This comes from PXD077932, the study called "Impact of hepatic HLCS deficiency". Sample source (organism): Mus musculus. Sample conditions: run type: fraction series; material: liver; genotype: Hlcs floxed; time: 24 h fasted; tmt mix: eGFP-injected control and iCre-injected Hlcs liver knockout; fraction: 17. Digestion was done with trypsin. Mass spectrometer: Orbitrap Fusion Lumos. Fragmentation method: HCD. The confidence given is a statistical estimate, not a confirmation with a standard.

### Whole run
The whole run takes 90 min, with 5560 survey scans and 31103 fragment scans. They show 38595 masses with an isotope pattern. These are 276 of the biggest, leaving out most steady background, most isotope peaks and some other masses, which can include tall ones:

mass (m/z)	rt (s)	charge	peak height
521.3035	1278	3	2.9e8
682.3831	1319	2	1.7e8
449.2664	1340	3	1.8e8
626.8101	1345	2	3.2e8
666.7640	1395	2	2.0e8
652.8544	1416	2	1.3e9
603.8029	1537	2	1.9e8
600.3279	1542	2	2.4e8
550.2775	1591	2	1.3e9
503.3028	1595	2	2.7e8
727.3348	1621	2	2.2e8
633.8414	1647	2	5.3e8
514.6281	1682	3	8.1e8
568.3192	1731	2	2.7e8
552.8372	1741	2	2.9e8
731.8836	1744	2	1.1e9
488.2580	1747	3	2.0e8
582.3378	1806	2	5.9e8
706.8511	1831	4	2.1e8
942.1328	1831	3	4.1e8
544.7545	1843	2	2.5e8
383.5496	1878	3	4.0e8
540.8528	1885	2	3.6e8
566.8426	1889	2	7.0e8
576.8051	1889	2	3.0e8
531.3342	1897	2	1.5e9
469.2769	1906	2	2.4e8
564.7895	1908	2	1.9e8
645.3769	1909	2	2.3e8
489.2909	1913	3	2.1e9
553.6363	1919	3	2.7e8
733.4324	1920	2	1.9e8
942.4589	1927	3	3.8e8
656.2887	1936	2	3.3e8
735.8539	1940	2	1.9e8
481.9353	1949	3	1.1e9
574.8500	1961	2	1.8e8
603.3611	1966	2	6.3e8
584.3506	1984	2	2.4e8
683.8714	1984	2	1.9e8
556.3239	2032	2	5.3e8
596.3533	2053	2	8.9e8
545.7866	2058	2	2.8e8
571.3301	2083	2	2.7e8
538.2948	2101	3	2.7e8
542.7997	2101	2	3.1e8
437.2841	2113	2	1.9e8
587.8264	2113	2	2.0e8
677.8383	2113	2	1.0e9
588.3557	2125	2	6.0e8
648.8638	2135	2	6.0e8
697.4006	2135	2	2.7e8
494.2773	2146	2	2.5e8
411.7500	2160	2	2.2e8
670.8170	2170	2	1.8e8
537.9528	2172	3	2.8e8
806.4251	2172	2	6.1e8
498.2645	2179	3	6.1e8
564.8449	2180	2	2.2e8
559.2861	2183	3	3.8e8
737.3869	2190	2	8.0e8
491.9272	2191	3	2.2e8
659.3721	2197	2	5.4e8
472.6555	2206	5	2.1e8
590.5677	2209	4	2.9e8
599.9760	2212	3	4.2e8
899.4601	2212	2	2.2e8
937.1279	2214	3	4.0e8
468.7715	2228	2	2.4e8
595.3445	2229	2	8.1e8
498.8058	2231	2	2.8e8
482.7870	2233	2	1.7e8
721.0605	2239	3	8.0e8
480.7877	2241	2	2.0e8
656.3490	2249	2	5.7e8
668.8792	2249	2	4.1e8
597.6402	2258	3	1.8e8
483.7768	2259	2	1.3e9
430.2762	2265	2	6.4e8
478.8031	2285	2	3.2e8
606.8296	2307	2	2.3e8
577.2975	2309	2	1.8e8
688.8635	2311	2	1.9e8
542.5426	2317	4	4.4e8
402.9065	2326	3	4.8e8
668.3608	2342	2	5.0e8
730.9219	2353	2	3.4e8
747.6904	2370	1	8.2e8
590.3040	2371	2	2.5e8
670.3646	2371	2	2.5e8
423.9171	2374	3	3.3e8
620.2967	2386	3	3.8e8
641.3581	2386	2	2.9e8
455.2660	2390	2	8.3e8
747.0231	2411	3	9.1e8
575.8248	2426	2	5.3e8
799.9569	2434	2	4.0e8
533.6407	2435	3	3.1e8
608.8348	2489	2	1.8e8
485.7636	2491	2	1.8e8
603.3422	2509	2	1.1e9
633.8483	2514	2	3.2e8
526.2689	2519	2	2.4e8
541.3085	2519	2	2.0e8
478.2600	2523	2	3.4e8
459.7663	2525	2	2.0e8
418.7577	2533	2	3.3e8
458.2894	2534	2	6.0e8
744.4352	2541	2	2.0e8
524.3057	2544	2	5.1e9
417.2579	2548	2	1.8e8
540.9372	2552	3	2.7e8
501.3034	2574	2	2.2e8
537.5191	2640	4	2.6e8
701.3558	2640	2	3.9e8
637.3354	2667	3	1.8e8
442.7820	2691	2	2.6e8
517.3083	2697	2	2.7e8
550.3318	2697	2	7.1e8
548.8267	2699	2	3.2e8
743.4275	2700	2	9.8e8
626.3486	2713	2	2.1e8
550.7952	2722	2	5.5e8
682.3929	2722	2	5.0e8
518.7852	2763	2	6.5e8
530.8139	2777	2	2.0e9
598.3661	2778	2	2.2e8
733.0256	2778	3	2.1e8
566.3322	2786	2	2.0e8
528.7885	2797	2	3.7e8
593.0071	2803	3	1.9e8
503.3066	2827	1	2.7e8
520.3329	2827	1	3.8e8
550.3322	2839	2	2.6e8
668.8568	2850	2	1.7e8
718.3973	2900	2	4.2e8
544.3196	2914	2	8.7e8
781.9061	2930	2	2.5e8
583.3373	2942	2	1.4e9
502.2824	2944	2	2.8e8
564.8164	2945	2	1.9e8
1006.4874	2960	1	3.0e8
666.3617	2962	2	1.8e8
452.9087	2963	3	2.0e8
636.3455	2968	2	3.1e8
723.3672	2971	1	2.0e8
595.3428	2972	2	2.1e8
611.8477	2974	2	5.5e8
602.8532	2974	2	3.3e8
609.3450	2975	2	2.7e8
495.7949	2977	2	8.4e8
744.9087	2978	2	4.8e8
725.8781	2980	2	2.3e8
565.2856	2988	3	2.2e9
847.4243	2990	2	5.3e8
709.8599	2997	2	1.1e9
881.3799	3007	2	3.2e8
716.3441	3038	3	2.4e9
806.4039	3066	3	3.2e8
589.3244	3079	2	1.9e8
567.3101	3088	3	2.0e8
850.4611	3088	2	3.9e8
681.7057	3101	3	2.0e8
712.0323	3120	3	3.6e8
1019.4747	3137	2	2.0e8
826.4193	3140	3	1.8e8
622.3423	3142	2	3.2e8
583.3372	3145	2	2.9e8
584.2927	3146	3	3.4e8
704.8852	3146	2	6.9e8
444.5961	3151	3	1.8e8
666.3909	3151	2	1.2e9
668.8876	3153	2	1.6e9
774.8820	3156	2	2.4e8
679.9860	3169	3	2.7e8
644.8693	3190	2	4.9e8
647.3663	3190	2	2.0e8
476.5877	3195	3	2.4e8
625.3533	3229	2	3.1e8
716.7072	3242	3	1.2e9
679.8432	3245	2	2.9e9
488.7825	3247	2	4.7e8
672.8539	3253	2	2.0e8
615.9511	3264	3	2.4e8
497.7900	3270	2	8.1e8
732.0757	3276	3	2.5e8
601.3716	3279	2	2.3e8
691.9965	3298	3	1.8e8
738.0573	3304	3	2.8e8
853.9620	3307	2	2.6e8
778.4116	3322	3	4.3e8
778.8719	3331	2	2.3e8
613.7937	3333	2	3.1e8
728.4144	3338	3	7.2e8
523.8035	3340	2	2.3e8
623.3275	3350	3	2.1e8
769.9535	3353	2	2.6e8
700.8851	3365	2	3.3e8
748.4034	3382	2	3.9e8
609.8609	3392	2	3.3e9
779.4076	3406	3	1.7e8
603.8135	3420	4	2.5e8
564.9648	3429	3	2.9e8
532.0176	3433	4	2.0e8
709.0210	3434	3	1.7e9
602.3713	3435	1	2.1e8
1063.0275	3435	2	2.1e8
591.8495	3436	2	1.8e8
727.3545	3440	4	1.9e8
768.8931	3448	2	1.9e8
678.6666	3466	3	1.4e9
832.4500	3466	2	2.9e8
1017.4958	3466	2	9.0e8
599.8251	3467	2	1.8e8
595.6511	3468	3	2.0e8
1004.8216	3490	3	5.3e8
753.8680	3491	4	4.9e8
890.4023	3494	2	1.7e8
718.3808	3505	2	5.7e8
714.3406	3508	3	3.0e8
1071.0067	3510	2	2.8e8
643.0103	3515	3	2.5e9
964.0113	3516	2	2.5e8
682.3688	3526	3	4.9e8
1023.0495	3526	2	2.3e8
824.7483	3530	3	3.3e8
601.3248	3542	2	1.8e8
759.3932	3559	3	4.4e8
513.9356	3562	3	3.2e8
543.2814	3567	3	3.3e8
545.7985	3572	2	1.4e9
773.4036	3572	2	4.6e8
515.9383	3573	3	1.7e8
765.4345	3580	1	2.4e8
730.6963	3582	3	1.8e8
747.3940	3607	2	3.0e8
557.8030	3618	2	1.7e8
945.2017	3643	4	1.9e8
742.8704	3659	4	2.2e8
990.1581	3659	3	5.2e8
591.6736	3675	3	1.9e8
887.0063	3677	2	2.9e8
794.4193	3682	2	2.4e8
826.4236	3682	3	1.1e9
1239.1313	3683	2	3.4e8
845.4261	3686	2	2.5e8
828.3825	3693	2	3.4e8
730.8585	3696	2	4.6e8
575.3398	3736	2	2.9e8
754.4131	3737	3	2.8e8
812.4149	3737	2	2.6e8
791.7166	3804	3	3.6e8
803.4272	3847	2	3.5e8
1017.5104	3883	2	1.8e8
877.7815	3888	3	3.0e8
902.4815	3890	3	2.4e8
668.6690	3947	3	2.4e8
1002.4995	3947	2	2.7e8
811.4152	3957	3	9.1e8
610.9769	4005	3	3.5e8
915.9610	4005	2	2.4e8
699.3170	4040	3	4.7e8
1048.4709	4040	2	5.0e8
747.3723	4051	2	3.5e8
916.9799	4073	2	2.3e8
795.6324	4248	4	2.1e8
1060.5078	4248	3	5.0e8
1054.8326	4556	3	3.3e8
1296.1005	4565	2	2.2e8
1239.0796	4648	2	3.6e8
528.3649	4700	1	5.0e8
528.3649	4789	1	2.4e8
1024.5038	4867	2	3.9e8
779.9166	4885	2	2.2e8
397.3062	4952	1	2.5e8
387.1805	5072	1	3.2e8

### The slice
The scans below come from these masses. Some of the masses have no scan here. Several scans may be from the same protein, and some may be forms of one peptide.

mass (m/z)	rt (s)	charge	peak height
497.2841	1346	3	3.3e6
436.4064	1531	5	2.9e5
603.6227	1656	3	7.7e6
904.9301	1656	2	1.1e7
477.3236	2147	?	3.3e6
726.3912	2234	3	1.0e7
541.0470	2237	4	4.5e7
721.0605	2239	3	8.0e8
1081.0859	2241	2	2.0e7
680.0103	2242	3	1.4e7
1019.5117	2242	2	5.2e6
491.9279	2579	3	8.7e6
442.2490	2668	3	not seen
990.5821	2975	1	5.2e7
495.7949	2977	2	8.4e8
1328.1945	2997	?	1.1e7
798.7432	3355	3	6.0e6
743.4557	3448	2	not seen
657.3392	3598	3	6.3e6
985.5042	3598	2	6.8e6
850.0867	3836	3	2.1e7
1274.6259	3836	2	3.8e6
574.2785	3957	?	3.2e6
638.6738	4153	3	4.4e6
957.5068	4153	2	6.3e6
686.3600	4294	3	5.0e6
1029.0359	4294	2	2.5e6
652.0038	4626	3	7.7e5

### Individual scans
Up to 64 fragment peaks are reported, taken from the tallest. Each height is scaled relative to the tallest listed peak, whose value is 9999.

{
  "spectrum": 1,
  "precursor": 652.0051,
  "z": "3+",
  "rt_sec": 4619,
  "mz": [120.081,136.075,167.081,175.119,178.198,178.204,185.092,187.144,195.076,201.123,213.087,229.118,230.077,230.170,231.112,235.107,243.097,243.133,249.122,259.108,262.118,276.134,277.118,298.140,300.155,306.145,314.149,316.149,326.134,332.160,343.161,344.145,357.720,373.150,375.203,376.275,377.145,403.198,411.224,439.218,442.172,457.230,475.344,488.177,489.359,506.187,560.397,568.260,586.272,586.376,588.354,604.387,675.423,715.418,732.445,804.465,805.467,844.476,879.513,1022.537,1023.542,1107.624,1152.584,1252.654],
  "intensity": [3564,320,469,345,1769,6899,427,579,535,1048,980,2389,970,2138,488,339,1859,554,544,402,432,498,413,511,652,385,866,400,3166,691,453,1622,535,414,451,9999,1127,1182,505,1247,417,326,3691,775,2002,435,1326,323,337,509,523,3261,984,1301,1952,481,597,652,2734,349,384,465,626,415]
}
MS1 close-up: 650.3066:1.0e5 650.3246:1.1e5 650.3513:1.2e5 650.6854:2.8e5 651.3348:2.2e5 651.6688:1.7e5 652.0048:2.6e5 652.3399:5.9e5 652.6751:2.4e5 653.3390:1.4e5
Ion assignments:
mz,ion
376.275,y1 +K(tmt)
475.344,y2 +V
604.387,y3 +E
732.445,y4 +Q
879.513,y5 +F
1107.624,y7 +DI
243.097,b2 +(ac)-AE
344.145,b3 +T
457.230,b4 +L
586.272,b5 +E
586.376,y3-18
715.418,y4-17
357.720,y4-18(2+)
326.134,b3-18
439.218,b4-18
568.260,b5-18
316.149,a3
201.123,int. DI-28
229.118,int. DI
230.077,int. ND
243.133,int. LE
249.122,int. EF-28
259.108,int. EF-18
262.118,int. FN
276.134,int. FQ
277.118,int. EF
343.161,int. NDI
377.145,int. FND
506.187,int. EFND
120.081,immonium F
230.170,tag ion
Candidate: (ac)-AETLEFNDIFQEVK(tmt)
Estimated probability: 99%
Source protein: FACT complex subunit SSRP1 (Ssrp1, Q08943)

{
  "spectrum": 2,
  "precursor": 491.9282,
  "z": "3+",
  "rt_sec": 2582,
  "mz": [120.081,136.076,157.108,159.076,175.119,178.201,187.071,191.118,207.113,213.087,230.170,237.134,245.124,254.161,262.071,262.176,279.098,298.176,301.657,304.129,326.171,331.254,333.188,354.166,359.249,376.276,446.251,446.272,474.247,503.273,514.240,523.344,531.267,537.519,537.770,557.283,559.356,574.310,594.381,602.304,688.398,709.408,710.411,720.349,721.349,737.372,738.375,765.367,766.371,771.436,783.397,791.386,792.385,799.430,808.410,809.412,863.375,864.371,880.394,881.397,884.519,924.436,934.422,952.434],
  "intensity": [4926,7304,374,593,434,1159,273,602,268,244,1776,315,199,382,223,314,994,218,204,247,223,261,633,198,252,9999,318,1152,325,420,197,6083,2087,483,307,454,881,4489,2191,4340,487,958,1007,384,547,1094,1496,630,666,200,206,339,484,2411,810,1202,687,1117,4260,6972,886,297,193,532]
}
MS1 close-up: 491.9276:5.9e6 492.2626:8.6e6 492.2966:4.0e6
Ion assignments:
mz,ion
376.276,y1 +K(tmt)
523.344,y2 +F
262.176,y2(2+)
594.381,y3 +A
709.408,y4 +D
254.161,b2 +RP
474.247,b4 +GY
531.267,b5 +G
602.304,b6 +A
301.657,b6(2+)
765.367,b7 +Y
880.394,b8 +D
359.249,y1-17
237.134,b2-17
514.240,b5-17
863.375,b8-17
446.251,a4
503.273,a5
574.310,a6
737.372,a7
159.076,int. DA-28
187.071,int. DA
279.098,int. YD
120.081,immonium F
136.076,immonium Y
230.170,tag ion
Candidate: RPGYGAYDAFK(tmt)
Estimated probability: 99%
Source protein: Eukaryotic translation initiation factor 2 subunit 1 (Eif2s1, Q6ZWX6)

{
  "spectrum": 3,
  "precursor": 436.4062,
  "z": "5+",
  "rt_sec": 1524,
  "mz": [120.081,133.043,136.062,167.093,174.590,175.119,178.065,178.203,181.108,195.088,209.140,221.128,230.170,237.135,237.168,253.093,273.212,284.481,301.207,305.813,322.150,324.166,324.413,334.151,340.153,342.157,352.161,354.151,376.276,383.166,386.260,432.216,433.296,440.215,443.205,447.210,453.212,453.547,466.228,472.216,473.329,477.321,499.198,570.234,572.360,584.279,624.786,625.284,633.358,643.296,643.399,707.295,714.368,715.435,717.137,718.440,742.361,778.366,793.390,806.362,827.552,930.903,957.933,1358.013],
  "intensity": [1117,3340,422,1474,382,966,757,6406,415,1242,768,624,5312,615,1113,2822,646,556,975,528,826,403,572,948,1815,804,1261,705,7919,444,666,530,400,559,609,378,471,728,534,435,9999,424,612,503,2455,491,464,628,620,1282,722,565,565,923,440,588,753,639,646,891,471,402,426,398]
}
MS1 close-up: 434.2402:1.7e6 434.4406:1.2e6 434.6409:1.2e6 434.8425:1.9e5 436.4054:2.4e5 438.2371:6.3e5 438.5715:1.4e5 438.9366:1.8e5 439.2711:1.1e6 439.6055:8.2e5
Ion assignments:
mz,ion
376.276,y1 +K(tmt)
473.329,y2 +P
237.168,y2(2+)
633.358,y3 +C(cam)
793.390,y4 +C(cam)
253.093,b2 +HD
352.161,b3 +V
499.198,b4 +M(ox)
570.234,b5 +A
707.295,b6 +H
354.151,b6(2+)
806.362,b7 +V
472.216,b8(2+) +H
624.786,b11(2+) +TFG
334.151,b3-18
643.296,b6-64
742.361,b7-64
324.166,a3
778.366,a7
167.093,int. GH-28
195.088,int. GH
209.140,int. HV-28
237.135,int. HV
342.157,int. FGH
443.205,int. HTFG
120.081,immonium F
133.043,immonium C(cam)
230.170,tag ion
625.284,b11(2+) iso1
Candidate: HDVM(ox)AHVHTFGHC(cam)C(cam)PK(tmt)
Estimated probability: 99%
Source protein: Adenylosuccinate lyase (Adsl, P54822)

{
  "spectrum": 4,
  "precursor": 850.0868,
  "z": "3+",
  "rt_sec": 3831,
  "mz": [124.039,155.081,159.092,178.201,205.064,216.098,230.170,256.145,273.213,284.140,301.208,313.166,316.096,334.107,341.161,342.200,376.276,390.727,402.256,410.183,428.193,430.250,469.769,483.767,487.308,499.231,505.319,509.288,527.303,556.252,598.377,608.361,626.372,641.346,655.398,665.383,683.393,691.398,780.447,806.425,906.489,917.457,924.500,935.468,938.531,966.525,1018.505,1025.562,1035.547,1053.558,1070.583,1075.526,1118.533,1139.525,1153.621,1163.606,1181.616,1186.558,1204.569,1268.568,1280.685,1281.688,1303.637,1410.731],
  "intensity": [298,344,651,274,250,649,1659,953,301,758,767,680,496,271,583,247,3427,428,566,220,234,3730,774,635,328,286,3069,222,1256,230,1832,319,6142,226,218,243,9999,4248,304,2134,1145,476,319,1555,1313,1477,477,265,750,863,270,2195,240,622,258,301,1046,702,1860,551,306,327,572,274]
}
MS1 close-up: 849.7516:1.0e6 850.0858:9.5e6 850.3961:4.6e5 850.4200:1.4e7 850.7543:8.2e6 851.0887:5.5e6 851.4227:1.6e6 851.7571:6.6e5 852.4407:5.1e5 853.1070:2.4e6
Ion assignments:
mz,ion
376.276,y1 +K(tmt)
505.319,y2 +E
691.398,y3 +W
806.425,y4 +D
935.468,y5 +E
1139.525,y7 +GM(ox)
1268.568,y8 +E
301.208,b1 +(tmt)-A
430.250,b2 +E
527.303,b3 +P
626.372,b4 +V
683.393,b5 +G
780.447,b6 +P
966.525,b7 +W
1053.558,b8 +S
1181.616,b9 +Q
1280.685,b10 +V
487.308,y2-18
917.457,y5-18
1018.505,y6-64
1075.526,y7-64
1204.569,y8-64
1303.637,y9-64
509.288,b3-18
608.361,b4-18
665.383,b5-18
1035.547,b8-18
1163.606,b9-18
273.213,a1
402.256,a2
598.377,a4
655.398,a5
938.531,a7
1025.562,a8
1153.621,a9
155.081,int. GP
205.064,int. GM(ox)
216.098,int. SQ
256.145,int. PW-28
284.140,int. PW
316.096,int. EGM(ox)-18
334.107,int. EGM(ox)
341.161,int. GPW
428.193,int. GPWS
499.231,int. PWSQ
159.092,immonium W
230.170,tag ion
1281.688,b10 iso1
Candidate: (tmt)-AEPVGPWSQVEGM(ox)EDWEK(tmt)
Estimated probability: 99%
Source protein: Zinc-alpha-2-glycoprotein (Azgp1, Q64726)

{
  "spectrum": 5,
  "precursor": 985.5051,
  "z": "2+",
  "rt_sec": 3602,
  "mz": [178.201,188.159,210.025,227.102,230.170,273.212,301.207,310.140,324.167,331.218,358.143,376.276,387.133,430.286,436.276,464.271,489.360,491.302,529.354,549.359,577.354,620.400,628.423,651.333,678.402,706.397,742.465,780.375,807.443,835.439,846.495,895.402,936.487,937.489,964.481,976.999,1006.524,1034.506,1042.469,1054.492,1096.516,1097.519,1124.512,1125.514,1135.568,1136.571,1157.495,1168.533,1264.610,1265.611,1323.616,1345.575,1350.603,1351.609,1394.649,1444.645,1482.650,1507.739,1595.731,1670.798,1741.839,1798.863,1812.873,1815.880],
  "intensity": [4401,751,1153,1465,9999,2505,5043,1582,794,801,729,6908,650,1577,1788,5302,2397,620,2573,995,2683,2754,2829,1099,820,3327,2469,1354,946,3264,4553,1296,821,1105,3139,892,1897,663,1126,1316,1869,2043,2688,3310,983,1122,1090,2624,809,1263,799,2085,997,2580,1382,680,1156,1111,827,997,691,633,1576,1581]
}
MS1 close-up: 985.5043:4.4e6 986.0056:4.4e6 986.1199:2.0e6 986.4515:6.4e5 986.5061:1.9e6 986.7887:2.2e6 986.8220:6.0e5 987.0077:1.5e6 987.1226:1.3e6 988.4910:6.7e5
Ion assignments:
mz,ion
376.276,y1 +K(tmt)
489.360,y2 +L
620.400,y3 +M
846.495,y5 +PE
1006.524,y6 +C(cam)
1135.568,y7 +E
1264.610,y8 +E
301.207,b1 +(tmt)-A
464.271,b2 +Y
577.354,b3 +L
706.397,b4 +E
835.439,b5 +E
964.481,b6 +E
1124.512,b7 +C(cam)
1350.603,b9 +PE
273.212,a1
436.276,a2
549.359,a3
678.402,a4
807.443,a5
936.487,a6
1096.516,a7
976.999,p-17(2+)
227.102,int. PE
358.143,int. PEM
387.133,int. EC(cam)P
230.170,tag ion
1097.519,a7 iso1
1125.514,b7 iso1
1136.571,y7 iso1
Candidate: (tmt)-AYLEEEC(cam)PEMLK(tmt)
Estimated probability: 99%
Source protein: Zinc-alpha-2-glycoprotein (Azgp1, Q64726)

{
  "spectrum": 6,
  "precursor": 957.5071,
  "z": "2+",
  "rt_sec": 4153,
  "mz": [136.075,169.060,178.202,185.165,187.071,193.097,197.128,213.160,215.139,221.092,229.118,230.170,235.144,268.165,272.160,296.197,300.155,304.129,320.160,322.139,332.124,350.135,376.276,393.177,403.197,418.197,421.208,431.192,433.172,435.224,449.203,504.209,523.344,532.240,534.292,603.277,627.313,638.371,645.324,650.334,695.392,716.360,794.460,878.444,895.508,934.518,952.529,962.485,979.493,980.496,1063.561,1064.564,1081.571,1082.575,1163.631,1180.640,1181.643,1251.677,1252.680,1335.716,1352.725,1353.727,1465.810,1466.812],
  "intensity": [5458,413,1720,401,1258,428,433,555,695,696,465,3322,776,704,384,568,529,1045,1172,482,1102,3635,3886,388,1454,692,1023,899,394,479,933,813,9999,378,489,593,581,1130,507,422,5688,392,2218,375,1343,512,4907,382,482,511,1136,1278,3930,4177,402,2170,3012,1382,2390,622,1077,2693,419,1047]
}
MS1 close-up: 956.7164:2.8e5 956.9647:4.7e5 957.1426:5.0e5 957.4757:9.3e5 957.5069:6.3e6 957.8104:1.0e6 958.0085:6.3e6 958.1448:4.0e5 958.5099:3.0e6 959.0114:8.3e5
Ion assignments:
mz,ion
376.276,y1 +K(tmt)
523.344,y2 +F
638.371,y3 +D
695.392,y4 +G
794.460,y5 +V
895.508,y6 +T
952.529,y7 +G
1081.571,y8 +E
1180.640,y9 +V
1251.677,y10 +A
1352.725,y11 +T
1465.810,y12 +L
187.071,b2 +EG
350.135,b3 +Y
449.203,b4 +V
962.485,b9
934.518,y7-18
1063.561,y8-18
169.060,b2-18
332.124,b3-18
431.192,b4-18
645.324,b6-18
716.360,b7-18
322.139,a3
421.208,a4
185.165,int. VL-28
193.097,int. GY-28
197.128,int. LT-18
213.160,int. VL
215.139,int. LT
221.092,int. GY
229.118,int. VE
272.160,int. TAV
300.155,int. AVE
320.160,int. GYV
136.075,immonium Y
230.170,tag ion
1064.564,y8-18 iso1
1082.575,y8 iso1
1181.643,y9 iso1
Candidate: EGYVLTAVEGTVGDFK(tmt)
Estimated probability: 99%
Source protein: BOS complex subunit NOMO1 (Nomo1, Q6GQT9)

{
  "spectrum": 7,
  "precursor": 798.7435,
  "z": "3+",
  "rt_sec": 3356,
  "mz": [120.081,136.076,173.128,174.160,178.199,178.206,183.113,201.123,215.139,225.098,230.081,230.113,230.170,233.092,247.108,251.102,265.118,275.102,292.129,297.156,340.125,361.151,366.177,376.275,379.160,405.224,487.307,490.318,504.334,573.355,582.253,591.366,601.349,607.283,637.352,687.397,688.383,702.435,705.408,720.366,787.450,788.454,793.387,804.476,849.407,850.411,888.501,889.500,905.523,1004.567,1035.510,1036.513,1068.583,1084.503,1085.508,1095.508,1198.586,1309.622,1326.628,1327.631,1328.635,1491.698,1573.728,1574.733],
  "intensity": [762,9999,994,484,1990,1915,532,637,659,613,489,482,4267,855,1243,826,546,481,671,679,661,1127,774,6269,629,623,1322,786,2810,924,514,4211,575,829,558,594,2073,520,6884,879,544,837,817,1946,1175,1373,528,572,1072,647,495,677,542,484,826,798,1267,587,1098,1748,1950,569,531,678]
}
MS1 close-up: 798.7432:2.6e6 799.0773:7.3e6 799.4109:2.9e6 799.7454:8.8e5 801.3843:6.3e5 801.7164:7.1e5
Ion assignments:
mz,ion
376.275,y1 +K(tmt)
504.334,y2 +Q
591.366,y3 +S
705.408,y4 +N
804.476,y5 +V
905.523,y6 +T
1068.583,y7 +Y
292.129,b3 +GAY
379.160,b4 +S
1084.503,b11
1326.628,b13 +LE
487.307,y2-17
573.355,y3-18
687.397,y4-18
688.383,y4-17
787.450,y5-17
888.501,y6-17
361.151,b4-18
173.128,int. TV-28
183.113,int. TV-18
201.123,int. TV
225.098,int. HS
233.092,int. YS-18
247.108,int. YT-18
251.102,int. YS
265.118,int. YT
340.125,int. HSD
405.224,int. GPLH
136.076,immonium Y
230.170,tag ion
889.500,y6-17 iso1
1327.631,b13 iso1
1328.635,b13 iso2
Candidate: GAYSVGPLHSDLEYTVNSQK(tmt)
Estimated probability: 99%
Source protein: BOS complex subunit NOMO1 (Nomo1, Q6GQT9)

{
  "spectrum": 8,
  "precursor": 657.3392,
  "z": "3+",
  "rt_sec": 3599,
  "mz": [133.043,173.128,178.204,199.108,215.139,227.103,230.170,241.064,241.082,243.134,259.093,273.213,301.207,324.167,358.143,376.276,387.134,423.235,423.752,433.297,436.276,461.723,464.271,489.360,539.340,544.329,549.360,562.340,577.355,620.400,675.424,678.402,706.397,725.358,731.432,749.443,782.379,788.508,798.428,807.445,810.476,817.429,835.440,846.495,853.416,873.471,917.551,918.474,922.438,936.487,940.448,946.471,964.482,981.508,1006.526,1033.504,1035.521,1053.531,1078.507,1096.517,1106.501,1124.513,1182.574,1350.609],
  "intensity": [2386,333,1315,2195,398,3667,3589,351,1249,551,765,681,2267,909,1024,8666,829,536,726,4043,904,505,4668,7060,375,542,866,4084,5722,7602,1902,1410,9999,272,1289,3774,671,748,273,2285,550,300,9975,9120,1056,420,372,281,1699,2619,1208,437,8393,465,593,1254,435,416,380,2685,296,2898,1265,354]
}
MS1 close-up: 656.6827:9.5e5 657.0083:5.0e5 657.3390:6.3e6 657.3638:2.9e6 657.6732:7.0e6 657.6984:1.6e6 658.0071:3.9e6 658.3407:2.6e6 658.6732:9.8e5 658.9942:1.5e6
Same neutral mass as scan 5, at another charge and at about the same time. Shared peaks include that scan's b6, b7, b9, y1, y2, y3, y5 and y6.
Ion assignments:
mz,ion
376.276,y1 +K(tmt)
489.360,y2 +L
620.400,y3 +M
749.443,y4 +E
846.495,y5 +P
423.752,y5(2+)
1006.526,y6 +C(cam)
301.207,b1 +(tmt)-A
464.271,b2 +Y
577.355,b3 +L
706.397,b4 +E
835.440,b5 +E
964.482,b6 +E
1124.513,b7 +C(cam)
1350.609,b9 +PE
731.432,y4-18
817.429,b5-18
946.471,b6-18
1106.501,b7-18
273.213,a1
436.276,a2
549.360,a3
678.402,a4
807.445,a5
936.487,a6
1096.517,a7
199.108,int. PE-28
215.139,int. LE-28
227.103,int. PE
241.082,int. EE-18
243.134,int. LE
259.093,int. EE
358.143,int. PEM
387.134,int. EC(cam)P
133.043,immonium C(cam)
230.170,tag ion
Candidate: (tmt)-AYLEEEC(cam)PEMLK(tmt)
Estimated probability: 99%
Source protein: Zinc-alpha-2-glycoprotein (Azgp1, Q64726)

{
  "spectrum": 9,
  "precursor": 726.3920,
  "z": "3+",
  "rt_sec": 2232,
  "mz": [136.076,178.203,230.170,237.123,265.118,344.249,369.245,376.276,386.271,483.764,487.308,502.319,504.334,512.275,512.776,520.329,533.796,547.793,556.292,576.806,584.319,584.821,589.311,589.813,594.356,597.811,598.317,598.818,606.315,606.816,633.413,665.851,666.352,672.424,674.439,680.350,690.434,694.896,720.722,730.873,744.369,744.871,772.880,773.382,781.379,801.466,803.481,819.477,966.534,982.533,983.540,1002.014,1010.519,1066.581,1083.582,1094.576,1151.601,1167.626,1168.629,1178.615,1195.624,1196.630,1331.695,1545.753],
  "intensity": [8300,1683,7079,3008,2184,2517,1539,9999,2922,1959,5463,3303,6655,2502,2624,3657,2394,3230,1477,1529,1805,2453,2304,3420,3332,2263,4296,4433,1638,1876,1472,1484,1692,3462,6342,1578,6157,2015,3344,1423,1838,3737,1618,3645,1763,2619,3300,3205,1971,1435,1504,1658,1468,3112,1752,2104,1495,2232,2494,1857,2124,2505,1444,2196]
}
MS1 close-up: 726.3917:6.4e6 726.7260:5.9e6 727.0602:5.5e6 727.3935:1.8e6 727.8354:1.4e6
Ion assignments: none made
Candidate: no peptide assigned

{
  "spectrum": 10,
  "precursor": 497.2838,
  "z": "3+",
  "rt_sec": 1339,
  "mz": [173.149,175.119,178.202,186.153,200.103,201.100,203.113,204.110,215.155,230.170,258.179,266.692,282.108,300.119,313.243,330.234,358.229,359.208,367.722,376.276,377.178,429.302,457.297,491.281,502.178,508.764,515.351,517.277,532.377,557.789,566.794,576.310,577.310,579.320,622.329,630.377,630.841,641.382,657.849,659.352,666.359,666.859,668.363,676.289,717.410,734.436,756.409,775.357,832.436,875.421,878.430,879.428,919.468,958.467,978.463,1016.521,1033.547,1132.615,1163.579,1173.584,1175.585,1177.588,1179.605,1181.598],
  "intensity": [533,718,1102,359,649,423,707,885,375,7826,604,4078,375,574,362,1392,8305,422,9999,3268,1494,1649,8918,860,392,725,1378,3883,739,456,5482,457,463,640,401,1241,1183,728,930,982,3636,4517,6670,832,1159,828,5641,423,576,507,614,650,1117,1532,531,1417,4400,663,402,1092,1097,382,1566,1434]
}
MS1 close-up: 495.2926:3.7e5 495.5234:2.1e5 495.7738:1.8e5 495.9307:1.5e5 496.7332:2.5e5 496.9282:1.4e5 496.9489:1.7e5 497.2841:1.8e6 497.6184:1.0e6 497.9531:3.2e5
Ion assignments:
mz,ion
376.276,y1 +K(tmt)
532.377,y2 +R
266.692,y2(2+)
734.436,y4 +SD
367.722,y4(2+)
1033.547,y7 +PSD
517.277,y7(2+)
1132.615,y8 +V
358.229,b1 +(tmt)-Q
457.297,b2 +V
641.382,b4 +PS
756.409,b5 +D
958.467,b7 +SD
557.789,b8(2+) +R
515.351,y2-17
258.179,y2-17(2+)
630.377,y3-17
717.410,y4-17
359.208,y4-17(2+)
832.436,y5-17
919.468,y6-17
1016.521,y7-17
508.764,y7-17(2+)
330.234,a1
429.302,a2
491.281,p-18(3+)
282.108,int. PSD-18
300.119,int. PSD
502.178,int. PSDSD
230.170,tag ion
Candidate: (tmt)-QVPSDSDRK(tmt)
Estimated probability: 99%
Source protein: LYR motif-containing protein 2 (Lyrm2, Q8R033)

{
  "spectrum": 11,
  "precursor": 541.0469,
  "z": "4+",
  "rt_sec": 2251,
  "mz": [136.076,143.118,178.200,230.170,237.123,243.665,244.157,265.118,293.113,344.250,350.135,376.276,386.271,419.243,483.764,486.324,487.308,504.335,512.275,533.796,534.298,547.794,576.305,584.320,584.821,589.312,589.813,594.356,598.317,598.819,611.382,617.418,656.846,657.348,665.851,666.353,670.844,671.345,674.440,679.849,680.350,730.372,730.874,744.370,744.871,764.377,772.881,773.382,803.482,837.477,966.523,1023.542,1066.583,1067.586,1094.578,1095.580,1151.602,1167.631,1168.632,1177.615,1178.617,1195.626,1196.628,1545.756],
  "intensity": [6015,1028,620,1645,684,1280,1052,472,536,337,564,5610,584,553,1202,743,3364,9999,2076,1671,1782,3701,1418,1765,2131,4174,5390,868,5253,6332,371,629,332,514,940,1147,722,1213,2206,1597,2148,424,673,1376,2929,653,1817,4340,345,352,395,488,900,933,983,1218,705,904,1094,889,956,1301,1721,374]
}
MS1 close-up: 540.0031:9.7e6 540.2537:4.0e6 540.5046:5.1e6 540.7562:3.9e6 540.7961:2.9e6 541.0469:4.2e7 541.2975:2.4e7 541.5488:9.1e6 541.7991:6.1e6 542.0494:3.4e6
Ion assignments:
mz,ion
376.276,y1 +K(tmt)
504.335,y2 +Q
617.418,y3 +I
674.440,y4 +G
803.482,y5 +E
1067.586,y7 +TY
534.298,y7(2+)
386.271,b1 +(tmt)-R
611.382,b3 +PQ
837.477,b5 +PE
419.243,b5(2+)
966.523,b6 +E
483.764,b6(2+)
1023.542,b7 +G
512.275,b7(2+)
1094.578,b8 +A
547.794,b8(2+)
1195.626,b9 +T
598.317,b9(2+)
679.849,b10(2+) +Y
744.370,b11(2+) +E
772.881,b12(2+) +G
486.324,y2-18
487.308,y2-17
244.157,y2-17(2+)
594.356,b3-17
1177.615,b9-18
589.312,b9-18(2+)
670.844,b10-18(2+)
1066.583,a8
1167.631,a9
237.123,int. TY-28
265.118,int. TY
293.113,int. YE
350.135,int. YEG
136.076,immonium Y
230.170,tag ion
589.813,b9-18(2+) iso1
598.819,b9(2+) iso1
680.350,b10(2+) iso1
1095.580,b8 iso1
1168.632,a9 iso1
1178.617,b9-18 iso1
1196.628,b9 iso1
Candidate: (tmt)-RPQPEEGATYEGIQK(tmt)
Estimated probability: 99%
Source protein: Cytosolic 10-formyltetrahydrofolate dehydrogenase (Aldh1l1, Q8R0Y6)

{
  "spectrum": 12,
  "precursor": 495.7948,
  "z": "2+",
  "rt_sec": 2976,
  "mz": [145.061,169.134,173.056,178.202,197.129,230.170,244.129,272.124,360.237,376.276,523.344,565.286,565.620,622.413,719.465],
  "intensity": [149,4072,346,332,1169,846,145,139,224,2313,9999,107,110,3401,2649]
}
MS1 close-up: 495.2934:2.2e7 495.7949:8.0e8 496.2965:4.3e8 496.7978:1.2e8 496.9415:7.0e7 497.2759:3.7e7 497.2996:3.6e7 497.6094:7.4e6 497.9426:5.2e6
Ion assignments:
mz,ion
376.276,y1 +K(tmt)
523.344,y2 +F
622.413,y3 +V
719.465,y4 +P
360.237,y4(2+)
173.056,b2 +DG
272.124,b3 +V
145.061,a2
244.129,a3
169.134,int. VP-28
197.129,int. VP
230.170,tag ion
Candidate: DGVPVFK(tmt)
Estimated probability: 99%
Source protein: Cytosolic 10-formyltetrahydrofolate dehydrogenase (Aldh1l1, Q8R0Y6)

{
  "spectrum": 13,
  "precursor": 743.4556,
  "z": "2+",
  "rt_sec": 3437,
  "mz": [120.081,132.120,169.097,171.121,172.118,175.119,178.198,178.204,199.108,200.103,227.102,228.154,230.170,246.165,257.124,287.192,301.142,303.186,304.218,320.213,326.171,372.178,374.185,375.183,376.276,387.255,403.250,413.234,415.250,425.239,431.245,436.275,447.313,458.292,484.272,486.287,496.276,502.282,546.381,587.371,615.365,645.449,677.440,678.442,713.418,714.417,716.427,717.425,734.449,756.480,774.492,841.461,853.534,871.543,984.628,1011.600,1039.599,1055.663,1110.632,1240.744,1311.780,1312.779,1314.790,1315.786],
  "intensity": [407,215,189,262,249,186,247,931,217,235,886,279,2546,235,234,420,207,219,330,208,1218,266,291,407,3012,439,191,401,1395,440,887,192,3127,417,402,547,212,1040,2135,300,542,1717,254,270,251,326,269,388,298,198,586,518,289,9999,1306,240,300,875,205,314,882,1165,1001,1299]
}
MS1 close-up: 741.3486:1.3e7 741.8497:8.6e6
Ion assignments: none made
Candidate: none found

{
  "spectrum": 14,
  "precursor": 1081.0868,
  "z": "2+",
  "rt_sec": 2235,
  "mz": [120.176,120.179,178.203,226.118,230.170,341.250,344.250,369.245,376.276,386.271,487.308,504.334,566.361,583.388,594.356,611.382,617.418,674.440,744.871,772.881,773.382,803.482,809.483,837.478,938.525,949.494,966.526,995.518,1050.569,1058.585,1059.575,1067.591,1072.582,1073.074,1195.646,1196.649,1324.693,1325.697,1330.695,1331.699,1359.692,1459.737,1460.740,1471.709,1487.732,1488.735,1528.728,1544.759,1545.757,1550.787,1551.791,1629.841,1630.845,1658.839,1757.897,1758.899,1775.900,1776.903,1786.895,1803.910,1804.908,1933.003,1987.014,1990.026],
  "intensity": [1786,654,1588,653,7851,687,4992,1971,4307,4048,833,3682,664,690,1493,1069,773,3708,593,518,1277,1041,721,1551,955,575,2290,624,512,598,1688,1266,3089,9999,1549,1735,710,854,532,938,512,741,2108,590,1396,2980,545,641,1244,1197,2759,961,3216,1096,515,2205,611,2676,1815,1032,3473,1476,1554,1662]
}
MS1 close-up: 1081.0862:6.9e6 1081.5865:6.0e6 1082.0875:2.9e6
The same neutral mass as scan 11, in a different charge state and at about the same time. Shared peaks include that scan's b6, b12(2+), y1, y2, y3, y4, y5 and y7.
Ion assignments:
mz,ion
376.276,y1 +K(tmt)
504.334,y2 +Q
617.418,y3 +I
674.440,y4 +G
803.482,y5 +E
1067.591,y7 +TY
1324.693,y10 +EGA
1550.787,y12 +PE
1775.900,y14 +PQ
386.271,b1 +(tmt)-R
611.382,b3 +PQ
837.478,b5 +PE
966.526,b6 +E
1487.732,b11
1544.759,b12 +G
772.881,b12(2+)
487.308,y2-17
1050.569,y7-17
1757.897,y14-18
594.356,b3-17
949.494,b6-17
583.388,a3
809.483,a5
938.525,a6
1459.737,a11
1072.582,p-17(2+)
230.170,tag ion
1325.697,y10 iso1
Candidate: (tmt)-RPQPEEGATYEGIQK(tmt)
Estimated probability: 99%
Source protein: Cytosolic 10-formyltetrahydrofolate dehydrogenase (Aldh1l1, Q8R0Y6)

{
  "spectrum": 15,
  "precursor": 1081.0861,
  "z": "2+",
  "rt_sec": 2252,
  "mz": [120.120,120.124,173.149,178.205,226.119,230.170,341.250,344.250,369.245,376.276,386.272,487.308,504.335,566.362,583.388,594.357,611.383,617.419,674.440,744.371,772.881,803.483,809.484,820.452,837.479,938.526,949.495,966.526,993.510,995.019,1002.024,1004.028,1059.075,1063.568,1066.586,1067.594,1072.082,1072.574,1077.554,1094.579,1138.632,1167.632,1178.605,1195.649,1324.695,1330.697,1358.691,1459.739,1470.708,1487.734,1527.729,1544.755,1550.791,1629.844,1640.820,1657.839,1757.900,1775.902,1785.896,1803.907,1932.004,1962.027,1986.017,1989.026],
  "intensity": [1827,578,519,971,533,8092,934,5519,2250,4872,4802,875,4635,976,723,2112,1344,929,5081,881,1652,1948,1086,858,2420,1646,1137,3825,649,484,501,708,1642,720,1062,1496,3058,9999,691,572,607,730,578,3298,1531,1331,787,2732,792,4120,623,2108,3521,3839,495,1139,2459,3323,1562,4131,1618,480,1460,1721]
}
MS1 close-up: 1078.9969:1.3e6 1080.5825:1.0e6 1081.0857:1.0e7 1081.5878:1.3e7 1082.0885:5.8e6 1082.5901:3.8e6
The same neutral mass as scan 11, in a different charge state and at about the same time. Recurring here: that scan's b11(2+), b12(2+), y1, y2, y3, y4, y5 and y7.
Ion assignments:
mz,ion
376.276,y1 +K(tmt)
504.335,y2 +Q
617.419,y3 +I
674.440,y4 +G
803.483,y5 +E
1067.594,y7 +TY
1138.632,y8 +A
1324.695,y10 +EG
1550.791,y12 +PE
1775.902,y14 +PQ
386.272,b1 +(tmt)-R
611.383,b3 +PQ
837.479,b5 +PE
966.526,b6 +E
1094.579,b8 +GA
1358.691,b10 +TY
1487.734,b11 +E
744.371,b11(2+)
1544.755,b12 +G
772.881,b12(2+)
1657.839,b13 +I
1785.896,b14 +Q
487.308,y2-17
1757.900,y14-18
594.357,b3-17
820.452,b5-17
949.495,b6-17
1077.554,b8-17
1178.605,b9-17
1470.708,b11-17
1527.729,b12-17
1640.820,b13-17
583.388,a3
809.484,a5
938.526,a6
1066.586,a8
1330.697,a10
1459.739,a11
1629.844,a13
1072.082,p-18(2+)
1072.574,p-17(2+)
226.119,int. PQ
230.170,tag ion
Candidate: (tmt)-RPQPEEGATYEGIQK(tmt)
Estimated probability: 99%
Source protein: Cytosolic 10-formyltetrahydrofolate dehydrogenase (Aldh1l1, Q8R0Y6)

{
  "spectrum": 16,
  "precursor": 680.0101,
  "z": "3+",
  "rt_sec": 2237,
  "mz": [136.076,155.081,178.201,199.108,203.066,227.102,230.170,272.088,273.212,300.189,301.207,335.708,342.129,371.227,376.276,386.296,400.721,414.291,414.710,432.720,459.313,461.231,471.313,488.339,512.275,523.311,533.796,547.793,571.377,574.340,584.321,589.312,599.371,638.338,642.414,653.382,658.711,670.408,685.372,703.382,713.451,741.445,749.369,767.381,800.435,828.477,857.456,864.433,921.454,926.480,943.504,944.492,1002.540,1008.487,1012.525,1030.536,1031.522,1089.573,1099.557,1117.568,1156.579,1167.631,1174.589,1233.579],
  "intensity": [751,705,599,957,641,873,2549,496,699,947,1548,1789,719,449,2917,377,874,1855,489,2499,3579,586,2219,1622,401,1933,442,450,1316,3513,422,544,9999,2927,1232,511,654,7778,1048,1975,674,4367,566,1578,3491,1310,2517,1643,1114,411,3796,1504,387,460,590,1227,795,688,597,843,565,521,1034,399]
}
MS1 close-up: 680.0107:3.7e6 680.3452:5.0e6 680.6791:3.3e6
Ion assignments:
mz,ion
376.276,y1 +K(tmt)
523.311,y2 +M(ox)
638.338,y3 +D
767.381,y4 +E
864.433,y5 +P
432.720,y5(2+)
921.454,y6 +G
461.231,y6(2+)
1008.487,y7 +S
301.207,b1 +(tmt)-A
414.291,b2 +L
471.313,b3 +G
599.371,b4 +Q
670.408,b5 +A
741.445,b6 +A
828.477,b7 +S
943.504,b8 +D
1030.536,b9 +S
1117.568,b10 +S
1174.589,b11 +G
459.313,y2-64
574.340,y3-64
703.382,y4-64
749.369,y4-18
800.435,y5-64
400.721,y5-64(2+)
857.456,y6-64
944.492,y7-64
1031.522,y8-64
1233.579,y10-64
653.382,b5-17
926.480,b8-17
1012.525,b9-18
1099.557,b10-18
1156.579,b11-18
273.212,a1
386.296,a2
571.377,a4
642.414,a5
713.451,a6
1002.540,a9
1089.573,a10
155.081,int. GP
199.108,int. PE-28
203.066,int. SD
227.102,int. PE
342.129,int. PED
230.170,tag ion
Candidate: (tmt)-ALGQAASDSSGPEDM(ox)K(tmt)
Estimated probability: 99%
Source protein: BOS complex subunit NOMO1 (Nomo1, Q6GQT9)

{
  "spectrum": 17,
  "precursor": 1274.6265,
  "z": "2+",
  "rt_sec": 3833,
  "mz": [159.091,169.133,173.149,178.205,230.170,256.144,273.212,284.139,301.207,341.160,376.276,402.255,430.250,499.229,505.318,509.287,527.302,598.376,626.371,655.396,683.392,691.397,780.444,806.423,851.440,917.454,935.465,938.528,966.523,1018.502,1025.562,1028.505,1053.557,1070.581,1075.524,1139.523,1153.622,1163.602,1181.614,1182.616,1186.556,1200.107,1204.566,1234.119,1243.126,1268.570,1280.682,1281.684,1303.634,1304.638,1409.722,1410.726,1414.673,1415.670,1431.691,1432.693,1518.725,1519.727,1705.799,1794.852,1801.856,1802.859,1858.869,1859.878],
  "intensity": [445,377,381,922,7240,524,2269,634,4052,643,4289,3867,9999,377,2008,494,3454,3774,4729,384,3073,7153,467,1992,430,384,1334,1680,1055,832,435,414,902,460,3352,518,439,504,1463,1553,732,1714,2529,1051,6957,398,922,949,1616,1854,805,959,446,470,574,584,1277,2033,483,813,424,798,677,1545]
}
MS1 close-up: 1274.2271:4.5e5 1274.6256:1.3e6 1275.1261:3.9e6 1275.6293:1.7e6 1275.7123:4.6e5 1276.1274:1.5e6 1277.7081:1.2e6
Same neutral mass as scan 4, in a different charge state and at about the same time. Shared peaks include that scan's b10, y1, y2, y3, y4, y5, y7 and y8.
Ion assignments:
mz,ion
376.276,y1 +K(tmt)
505.318,y2 +E
691.397,y3 +W
806.423,y4 +D
935.465,y5 +E
1139.523,y7 +GM(ox)
1268.570,y8 +E
301.207,b1 +(tmt)-A
430.250,b2 +E
527.302,b3 +P
626.371,b4 +V
683.392,b5 +G
780.444,b6 +P
966.523,b7 +W
1053.557,b8 +S
1181.614,b9 +Q
1280.682,b10 +V
1409.722,b11 +E
917.454,y5-18
1018.502,y6-64
1075.524,y7-64
1204.566,y8-64
1303.634,y9-64
1431.691,y10-64
1518.725,y11-64
1801.856,y13-64
1858.869,y14-64
509.287,b3-18
1163.602,b9-18
273.212,a1
402.255,a2
598.376,a4
655.396,a5
938.528,a7
1025.562,a8
1153.622,a9
256.144,int. PW-28
284.139,int. PW
341.160,int. GPW
499.229,int. PWSQ
159.091,immonium W
230.170,tag ion
1182.616,b9 iso1
1281.684,b10 iso1
1304.638,y9-64 iso1
1410.726,b11 iso1
1432.693,y10-64 iso1
1519.727,y11-64 iso1
1802.859,y13-64 iso1
Candidate: (tmt)-AEPVGPWSQVEGM(ox)EDWEK(tmt)
Estimated probability: 99%
Source protein: Zinc-alpha-2-glycoprotein (Azgp1, Q64726)

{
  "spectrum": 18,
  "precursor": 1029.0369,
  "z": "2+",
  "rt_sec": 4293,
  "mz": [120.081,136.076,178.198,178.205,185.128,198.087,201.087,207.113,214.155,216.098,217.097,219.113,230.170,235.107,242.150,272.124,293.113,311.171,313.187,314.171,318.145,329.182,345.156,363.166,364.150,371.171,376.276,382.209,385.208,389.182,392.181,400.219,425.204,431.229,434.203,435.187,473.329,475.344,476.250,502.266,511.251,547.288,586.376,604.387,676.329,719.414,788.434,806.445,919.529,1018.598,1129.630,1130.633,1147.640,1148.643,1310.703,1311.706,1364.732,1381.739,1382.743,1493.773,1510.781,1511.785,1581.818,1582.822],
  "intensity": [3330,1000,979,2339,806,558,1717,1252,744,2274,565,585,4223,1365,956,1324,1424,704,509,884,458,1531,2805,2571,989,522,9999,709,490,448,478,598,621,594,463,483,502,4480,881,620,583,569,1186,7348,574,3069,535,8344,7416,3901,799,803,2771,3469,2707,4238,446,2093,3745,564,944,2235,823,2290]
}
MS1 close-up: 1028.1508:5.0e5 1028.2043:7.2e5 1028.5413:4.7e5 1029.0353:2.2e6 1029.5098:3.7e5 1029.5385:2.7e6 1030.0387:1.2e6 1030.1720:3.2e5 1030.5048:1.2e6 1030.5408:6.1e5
Ion assignments:
mz,ion
376.276,y1 +K(tmt)
475.344,y2 +V
604.387,y3 +E
719.414,y4 +D
806.445,y5 +S
919.529,y6 +L
1018.598,y7 +V
1147.640,y8 +E
1310.703,y9 +Y
1381.739,y10 +A
1510.781,y11 +E
1581.818,y12 +A
235.107,b2 +FS
363.166,b3 +Q
476.250,b4 +L
547.288,b5 +A
676.329,b6 +E
586.376,y3-18
788.434,y5-18
1129.630,y8-18
217.097,b2-18
345.156,b3-18
207.113,a2
185.128,int. LA
198.087,int. SQ-18
201.087,int. AE
214.155,int. QL-28
216.098,int. SQ
242.150,int. QL
272.124,int. AEA
293.113,int. YE
311.171,int. SQL-18
313.187,int. QLA
314.171,int. LAE
329.182,int. SQL
364.150,int. EAY
385.208,int. LAEA
392.181,int. YEV
400.219,int. SQLA
435.187,int. AEAY
120.081,immonium F
136.076,immonium Y
230.170,tag ion
1130.633,y8-18 iso1
1148.643,y8 iso1
1311.706,y9 iso1
Candidate: FSQLAEAYEVLSDEVK(tmt)
Estimated probability: 99%
Source protein: DnaJ homolog subfamily A member 3, mitochondrial (Dnaja3, Q99M87)

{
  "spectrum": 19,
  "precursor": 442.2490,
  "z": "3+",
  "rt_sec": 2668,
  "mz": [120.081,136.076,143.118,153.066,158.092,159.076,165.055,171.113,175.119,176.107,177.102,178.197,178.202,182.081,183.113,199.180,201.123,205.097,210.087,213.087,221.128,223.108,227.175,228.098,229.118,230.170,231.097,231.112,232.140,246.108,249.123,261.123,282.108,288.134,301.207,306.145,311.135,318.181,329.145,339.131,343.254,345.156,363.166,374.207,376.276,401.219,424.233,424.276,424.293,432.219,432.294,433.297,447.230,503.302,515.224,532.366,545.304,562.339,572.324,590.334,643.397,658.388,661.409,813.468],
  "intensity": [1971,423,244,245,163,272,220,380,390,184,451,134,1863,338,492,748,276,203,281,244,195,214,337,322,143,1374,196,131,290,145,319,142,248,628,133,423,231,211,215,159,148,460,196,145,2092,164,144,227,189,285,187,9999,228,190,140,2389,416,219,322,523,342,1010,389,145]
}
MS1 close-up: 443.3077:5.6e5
Ion assignments:
mz,ion
376.276,y1 +K(tmt)
433.297,y2 +G
532.366,y3 +V
661.409,y4 +E
171.113,b2 +IG
318.181,b3 +F
643.397,y4-18
401.219,b4-18
143.118,a2
159.076,int. TG
177.102,int. GF-28
201.123,int. EV-28
205.097,int. GF
213.087,int. TE-18
221.128,int. FT-28
228.098,int. TGS-18
229.118,int. EV
231.097,int. TE
231.112,int. FT-18
246.108,int. TGS
249.123,int. FT
288.134,int. GFT-18
306.145,int. GFT
363.166,int. GFTG
120.081,immonium F
230.170,tag ion
Candidate: IGFTGSTEVGK(tmt)
Estimated probability: 99%
Source protein: Cytosolic 10-formyltetrahydrofolate dehydrogenase (Aldh1l1, Q8R0Y6)

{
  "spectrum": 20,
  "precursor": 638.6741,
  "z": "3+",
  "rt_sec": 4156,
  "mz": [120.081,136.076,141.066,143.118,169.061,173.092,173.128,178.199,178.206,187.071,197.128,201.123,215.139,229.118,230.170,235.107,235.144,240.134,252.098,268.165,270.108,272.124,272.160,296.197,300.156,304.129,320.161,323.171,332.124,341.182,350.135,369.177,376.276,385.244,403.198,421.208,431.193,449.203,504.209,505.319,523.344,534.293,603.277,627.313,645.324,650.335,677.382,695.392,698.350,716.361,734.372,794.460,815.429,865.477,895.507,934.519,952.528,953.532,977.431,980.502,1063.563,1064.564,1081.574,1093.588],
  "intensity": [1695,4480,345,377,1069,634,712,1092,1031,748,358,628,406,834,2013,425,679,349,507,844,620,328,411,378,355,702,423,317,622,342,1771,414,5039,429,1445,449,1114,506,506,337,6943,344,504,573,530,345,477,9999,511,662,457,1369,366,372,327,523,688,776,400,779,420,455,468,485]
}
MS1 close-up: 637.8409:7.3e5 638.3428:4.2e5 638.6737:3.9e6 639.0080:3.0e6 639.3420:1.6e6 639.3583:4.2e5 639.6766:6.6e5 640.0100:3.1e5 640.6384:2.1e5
The same neutral mass as scan 6, in a different charge state and at about the same time. Recurring here: scan 6's b4, y1, y2, y4, y5, y6, y7 and y8.
Ion assignments:
mz,ion
376.276,y1 +K(tmt)
523.344,y2 +F
695.392,y4 +GD
794.460,y5 +V
895.507,y6 +T
952.528,y7 +G
1081.574,y8 +E
187.071,b2 +EG
350.135,b3 +Y
449.203,b4 +V
734.372,b7 +LTA
677.382,y4-18
934.519,y7-18
1063.563,y8-18
169.061,b2-18
332.124,b3-18
431.193,b4-18
645.324,b6-18
716.361,b7-18
815.429,b8-18
421.208,a4
173.092,int. TA
173.128,int. TV-28
197.128,int. LT-18
201.123,int. TV
215.139,int. LT
229.118,int. VE
272.124,int. VGD
272.160,int. TAV
300.156,int. AVE
320.161,int. GYV
385.244,int. VLTA
120.081,immonium F
136.076,immonium Y
230.170,tag ion
953.532,y7 iso1
1064.564,y8-18 iso1
Candidate: EGYVLTAVEGTVGDFK(tmt)
Estimated probability: 99%
Source protein: BOS complex subunit NOMO1 (Nomo1, Q6GQT9)

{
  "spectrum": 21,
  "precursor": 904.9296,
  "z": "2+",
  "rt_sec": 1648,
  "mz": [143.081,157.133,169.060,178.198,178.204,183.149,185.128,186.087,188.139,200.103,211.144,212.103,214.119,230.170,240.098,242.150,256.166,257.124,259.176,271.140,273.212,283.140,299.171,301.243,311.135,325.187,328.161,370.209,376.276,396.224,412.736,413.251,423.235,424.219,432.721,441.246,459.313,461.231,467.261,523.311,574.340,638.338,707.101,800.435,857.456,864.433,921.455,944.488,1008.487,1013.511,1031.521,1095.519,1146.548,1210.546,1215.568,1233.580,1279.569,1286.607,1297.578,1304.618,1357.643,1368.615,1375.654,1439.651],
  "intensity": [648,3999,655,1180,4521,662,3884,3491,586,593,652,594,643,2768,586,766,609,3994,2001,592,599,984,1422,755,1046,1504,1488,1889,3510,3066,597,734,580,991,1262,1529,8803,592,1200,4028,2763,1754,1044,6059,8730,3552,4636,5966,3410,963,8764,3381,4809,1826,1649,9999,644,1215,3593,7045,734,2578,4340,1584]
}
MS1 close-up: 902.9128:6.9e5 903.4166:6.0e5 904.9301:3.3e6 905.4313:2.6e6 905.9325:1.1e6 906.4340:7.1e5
Relative to scan 16, the neutral mass is about 229.16 Da lighter. The peaks in common include that scan's y1, y2, y3, y5, y6 and y7. Moved by the same mass: scan 16's b2 to 185.128, b3 to 242.150, b4 to 370.209, b5 to 441.246.
Ion assignments:
mz,ion
376.276,y1 +K(tmt)
523.311,y2 +M(ox)
638.338,y3 +D
864.433,y5 +PE
921.455,y6 +G
1008.487,y7 +S
1095.519,y8 +S
1210.546,y9 +D
1297.578,y10 +S
1368.615,y11 +A
1439.651,y12 +A
185.128,b2 +AL
242.150,b3 +G
370.209,b4 +Q
441.246,b5 +A
459.313,y2-64
574.340,y3-64
800.435,y5-64
857.456,y6-64
944.488,y7-64
1031.521,y8-64
1146.548,y9-64
1233.580,y10-64
1279.569,y10-18
1304.618,y11-64
1375.654,y12-64
423.235,b5-18
424.219,b5-17
157.133,a2
413.251,a5
257.124,int. GQA
271.140,int. QAA
299.171,int. LGQ
328.161,int. GQAA
230.170,tag ion
Candidate: ALGQAASDSSGPEDM(ox)K(tmt)
Estimated probability: 99%
Source protein: BOS complex subunit NOMO1 (Nomo1, Q6GQT9)

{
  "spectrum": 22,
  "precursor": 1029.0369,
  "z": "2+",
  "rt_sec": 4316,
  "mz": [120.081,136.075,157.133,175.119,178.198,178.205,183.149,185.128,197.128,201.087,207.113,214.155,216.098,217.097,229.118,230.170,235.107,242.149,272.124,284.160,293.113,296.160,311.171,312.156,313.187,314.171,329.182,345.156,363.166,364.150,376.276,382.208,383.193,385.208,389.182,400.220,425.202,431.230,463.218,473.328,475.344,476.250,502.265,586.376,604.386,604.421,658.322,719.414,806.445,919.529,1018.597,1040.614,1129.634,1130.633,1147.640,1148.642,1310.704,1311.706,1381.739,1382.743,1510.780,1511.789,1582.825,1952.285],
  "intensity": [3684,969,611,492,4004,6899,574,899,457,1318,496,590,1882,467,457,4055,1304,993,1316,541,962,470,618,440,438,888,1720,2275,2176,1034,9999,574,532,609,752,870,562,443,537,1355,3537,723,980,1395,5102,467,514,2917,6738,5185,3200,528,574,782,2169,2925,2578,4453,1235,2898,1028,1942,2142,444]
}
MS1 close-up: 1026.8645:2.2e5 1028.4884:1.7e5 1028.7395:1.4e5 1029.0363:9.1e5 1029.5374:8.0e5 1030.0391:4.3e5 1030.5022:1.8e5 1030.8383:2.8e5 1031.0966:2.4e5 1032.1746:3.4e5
Same precursor as scan 18 and at about the same time. The peaks in common include scan 18's y4, y5, y6, y7, y8, y9, y10 and y11.
Ion assignments:
mz,ion
376.276,y1 +K(tmt)
475.344,y2 +V
604.386,y3 +E
719.414,y4 +D
806.445,y5 +S
919.529,y6 +L
1018.597,y7 +V
1147.640,y8 +E
1310.704,y9 +Y
1381.739,y10 +A
1510.780,y11 +E
235.107,b2 +FS
363.166,b3 +Q
476.250,b4 +L
586.376,y3-18
1129.634,y8-18
217.097,b2-18
345.156,b3-18
658.322,b6-18
207.113,a2
157.133,int. LA-28
185.128,int. LA
201.087,int. AE
214.155,int. QL-28
216.098,int. SQ
229.118,int. EV
242.149,int. QL
272.124,int. AEA
293.113,int. YE
296.160,int. LAE-18
311.171,int. SQL-18
313.187,int. QLA
314.171,int. LAE
329.182,int. SQL
364.150,int. EAY
385.208,int. LAEA
400.220,int. SQLA
463.218,int. AYEV
120.081,immonium F
136.075,immonium Y
230.170,tag ion
1130.633,y8-18 iso1
1148.642,y8 iso1
Candidate: FSQLAEAYEVLSDEVK(tmt)
Estimated probability: 99%
Source protein: DnaJ homolog subfamily A member 3, mitochondrial (Dnaja3, Q99M87)

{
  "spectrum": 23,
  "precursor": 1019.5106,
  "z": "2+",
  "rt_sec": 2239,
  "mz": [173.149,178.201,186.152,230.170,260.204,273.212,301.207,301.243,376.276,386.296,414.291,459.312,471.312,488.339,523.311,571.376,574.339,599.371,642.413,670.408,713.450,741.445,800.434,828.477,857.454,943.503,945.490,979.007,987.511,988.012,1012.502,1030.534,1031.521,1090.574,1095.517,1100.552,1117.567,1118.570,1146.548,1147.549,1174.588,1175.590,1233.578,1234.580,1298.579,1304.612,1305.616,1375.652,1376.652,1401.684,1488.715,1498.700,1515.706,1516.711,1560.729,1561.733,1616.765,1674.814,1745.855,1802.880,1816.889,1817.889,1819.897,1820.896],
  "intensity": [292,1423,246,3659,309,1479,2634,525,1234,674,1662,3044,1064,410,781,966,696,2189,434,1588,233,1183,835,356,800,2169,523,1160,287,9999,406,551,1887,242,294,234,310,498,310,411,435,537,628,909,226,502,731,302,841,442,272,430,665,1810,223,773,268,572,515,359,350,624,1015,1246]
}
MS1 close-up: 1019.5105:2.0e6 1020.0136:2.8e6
The same neutral mass as scan 16, in a different charge state and at about the same time. The peaks in common include scan 16's b6, b7, b8, b9, b10, b11, y1 and y2.
Ion assignments:
mz,ion
376.276,y1 +K(tmt)
523.311,y2 +M(ox)
1095.517,y8
301.207,b1 +(tmt)-A
414.291,b2 +L
471.312,b3 +G
599.371,b4 +Q
670.408,b5 +A
741.445,b6 +A
828.477,b7 +S
943.503,b8 +D
1030.534,b9 +S
1117.567,b10 +S
1174.588,b11 +G
1515.706,b14 +PED
459.312,y2-64
574.339,y3-64
800.434,y5-64
857.454,y6-64
1031.521,y8-64
1146.548,y9-64
1233.578,y10-64
1304.612,y11-64
1375.652,y12-64
1560.729,y14-64
273.212,a1
386.296,a2
571.376,a4
642.413,a5
713.450,a6
987.511,p-64(2+)
230.170,tag ion
1147.549,y9-64 iso1
1175.590,b11 iso1
1234.580,y10-64 iso1
1305.616,y11-64 iso1
Candidate: (tmt)-ALGQAASDSSGPEDM(ox)K(tmt)
Estimated probability: 99%
Source protein: BOS complex subunit NOMO1 (Nomo1, Q6GQT9)

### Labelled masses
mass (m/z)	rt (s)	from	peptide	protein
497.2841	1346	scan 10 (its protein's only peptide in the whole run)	(tmt)-QVPSDSDRK(tmt)	Lyrm2 (rests on one peptide)
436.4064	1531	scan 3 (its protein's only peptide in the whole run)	HDVM(ox)AHVHTFGHC(cam)C(cam)PK(tmt)	Adsl (rests on one peptide)
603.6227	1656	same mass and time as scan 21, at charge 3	ALGQAASDSSGPEDM(ox)K(tmt)	Nomo1
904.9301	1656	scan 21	ALGQAASDSSGPEDM(ox)K(tmt)	Nomo1
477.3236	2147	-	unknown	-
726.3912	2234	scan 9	unknown	-
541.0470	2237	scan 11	(tmt)-RPQPEEGATYEGIQK(tmt)	Aldh1l1
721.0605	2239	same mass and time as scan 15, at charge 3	(tmt)-RPQPEEGATYEGIQK(tmt)	Aldh1l1
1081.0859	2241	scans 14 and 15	(tmt)-RPQPEEGATYEGIQK(tmt)	Aldh1l1
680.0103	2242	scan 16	(tmt)-ALGQAASDSSGPEDM(ox)K(tmt)	Nomo1
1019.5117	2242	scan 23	(tmt)-ALGQAASDSSGPEDM(ox)K(tmt)	Nomo1
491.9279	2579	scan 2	RPGYGAYDAFK(tmt)	Eif2s1
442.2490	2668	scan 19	IGFTGSTEVGK(tmt)	Aldh1l1
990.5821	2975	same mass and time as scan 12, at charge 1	DGVPVFK(tmt)	Aldh1l1
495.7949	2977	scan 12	DGVPVFK(tmt)	Aldh1l1
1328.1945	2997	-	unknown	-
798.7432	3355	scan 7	GAYSVGPLHSDLEYTVNSQK(tmt)	Nomo1
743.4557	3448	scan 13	unknown	-
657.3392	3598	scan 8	(tmt)-AYLEEEC(cam)PEMLK(tmt)	Azgp1
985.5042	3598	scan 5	(tmt)-AYLEEEC(cam)PEMLK(tmt)	Azgp1
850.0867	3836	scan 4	(tmt)-AEPVGPWSQVEGM(ox)EDWEK(tmt)	Azgp1
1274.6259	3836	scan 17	(tmt)-AEPVGPWSQVEGM(ox)EDWEK(tmt)	Azgp1
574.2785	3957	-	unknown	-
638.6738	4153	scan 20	EGYVLTAVEGTVGDFK(tmt)	Nomo1
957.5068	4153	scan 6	EGYVLTAVEGTVGDFK(tmt)	Nomo1
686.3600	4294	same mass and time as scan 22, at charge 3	FSQLAEAYEVLSDEVK(tmt)	Dnaja3
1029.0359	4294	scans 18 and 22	FSQLAEAYEVLSDEVK(tmt)	Dnaja3
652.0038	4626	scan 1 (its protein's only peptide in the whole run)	(ac)-AETLEFNDIFQEVK(tmt)	Ssrp1 (rests on one peptide)

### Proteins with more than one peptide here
- Scans 4, 5, 8 and 17: 2 peptides of Zinc-alpha-2-glycoprotein (Azgp1, Q64726). These scans cover residues 63-80 and 175-186 of its 307 residues.
- Scans 6, 7, 16, 20, 21 and 23: 3 peptides of BOS complex subunit NOMO1 (Nomo1, Q6GQT9). These scans cover residues 828-863 and 1188-1203 of its 1214 residues.
- Scans 11, 12, 14, 15 and 19: 3 peptides of Cytosolic 10-formyltetrahydrofolate dehydrogenase (Aldh1l1, Q8R0Y6). These scans cover residues 49-55, 191-205 and 646-656 of its 902 residues.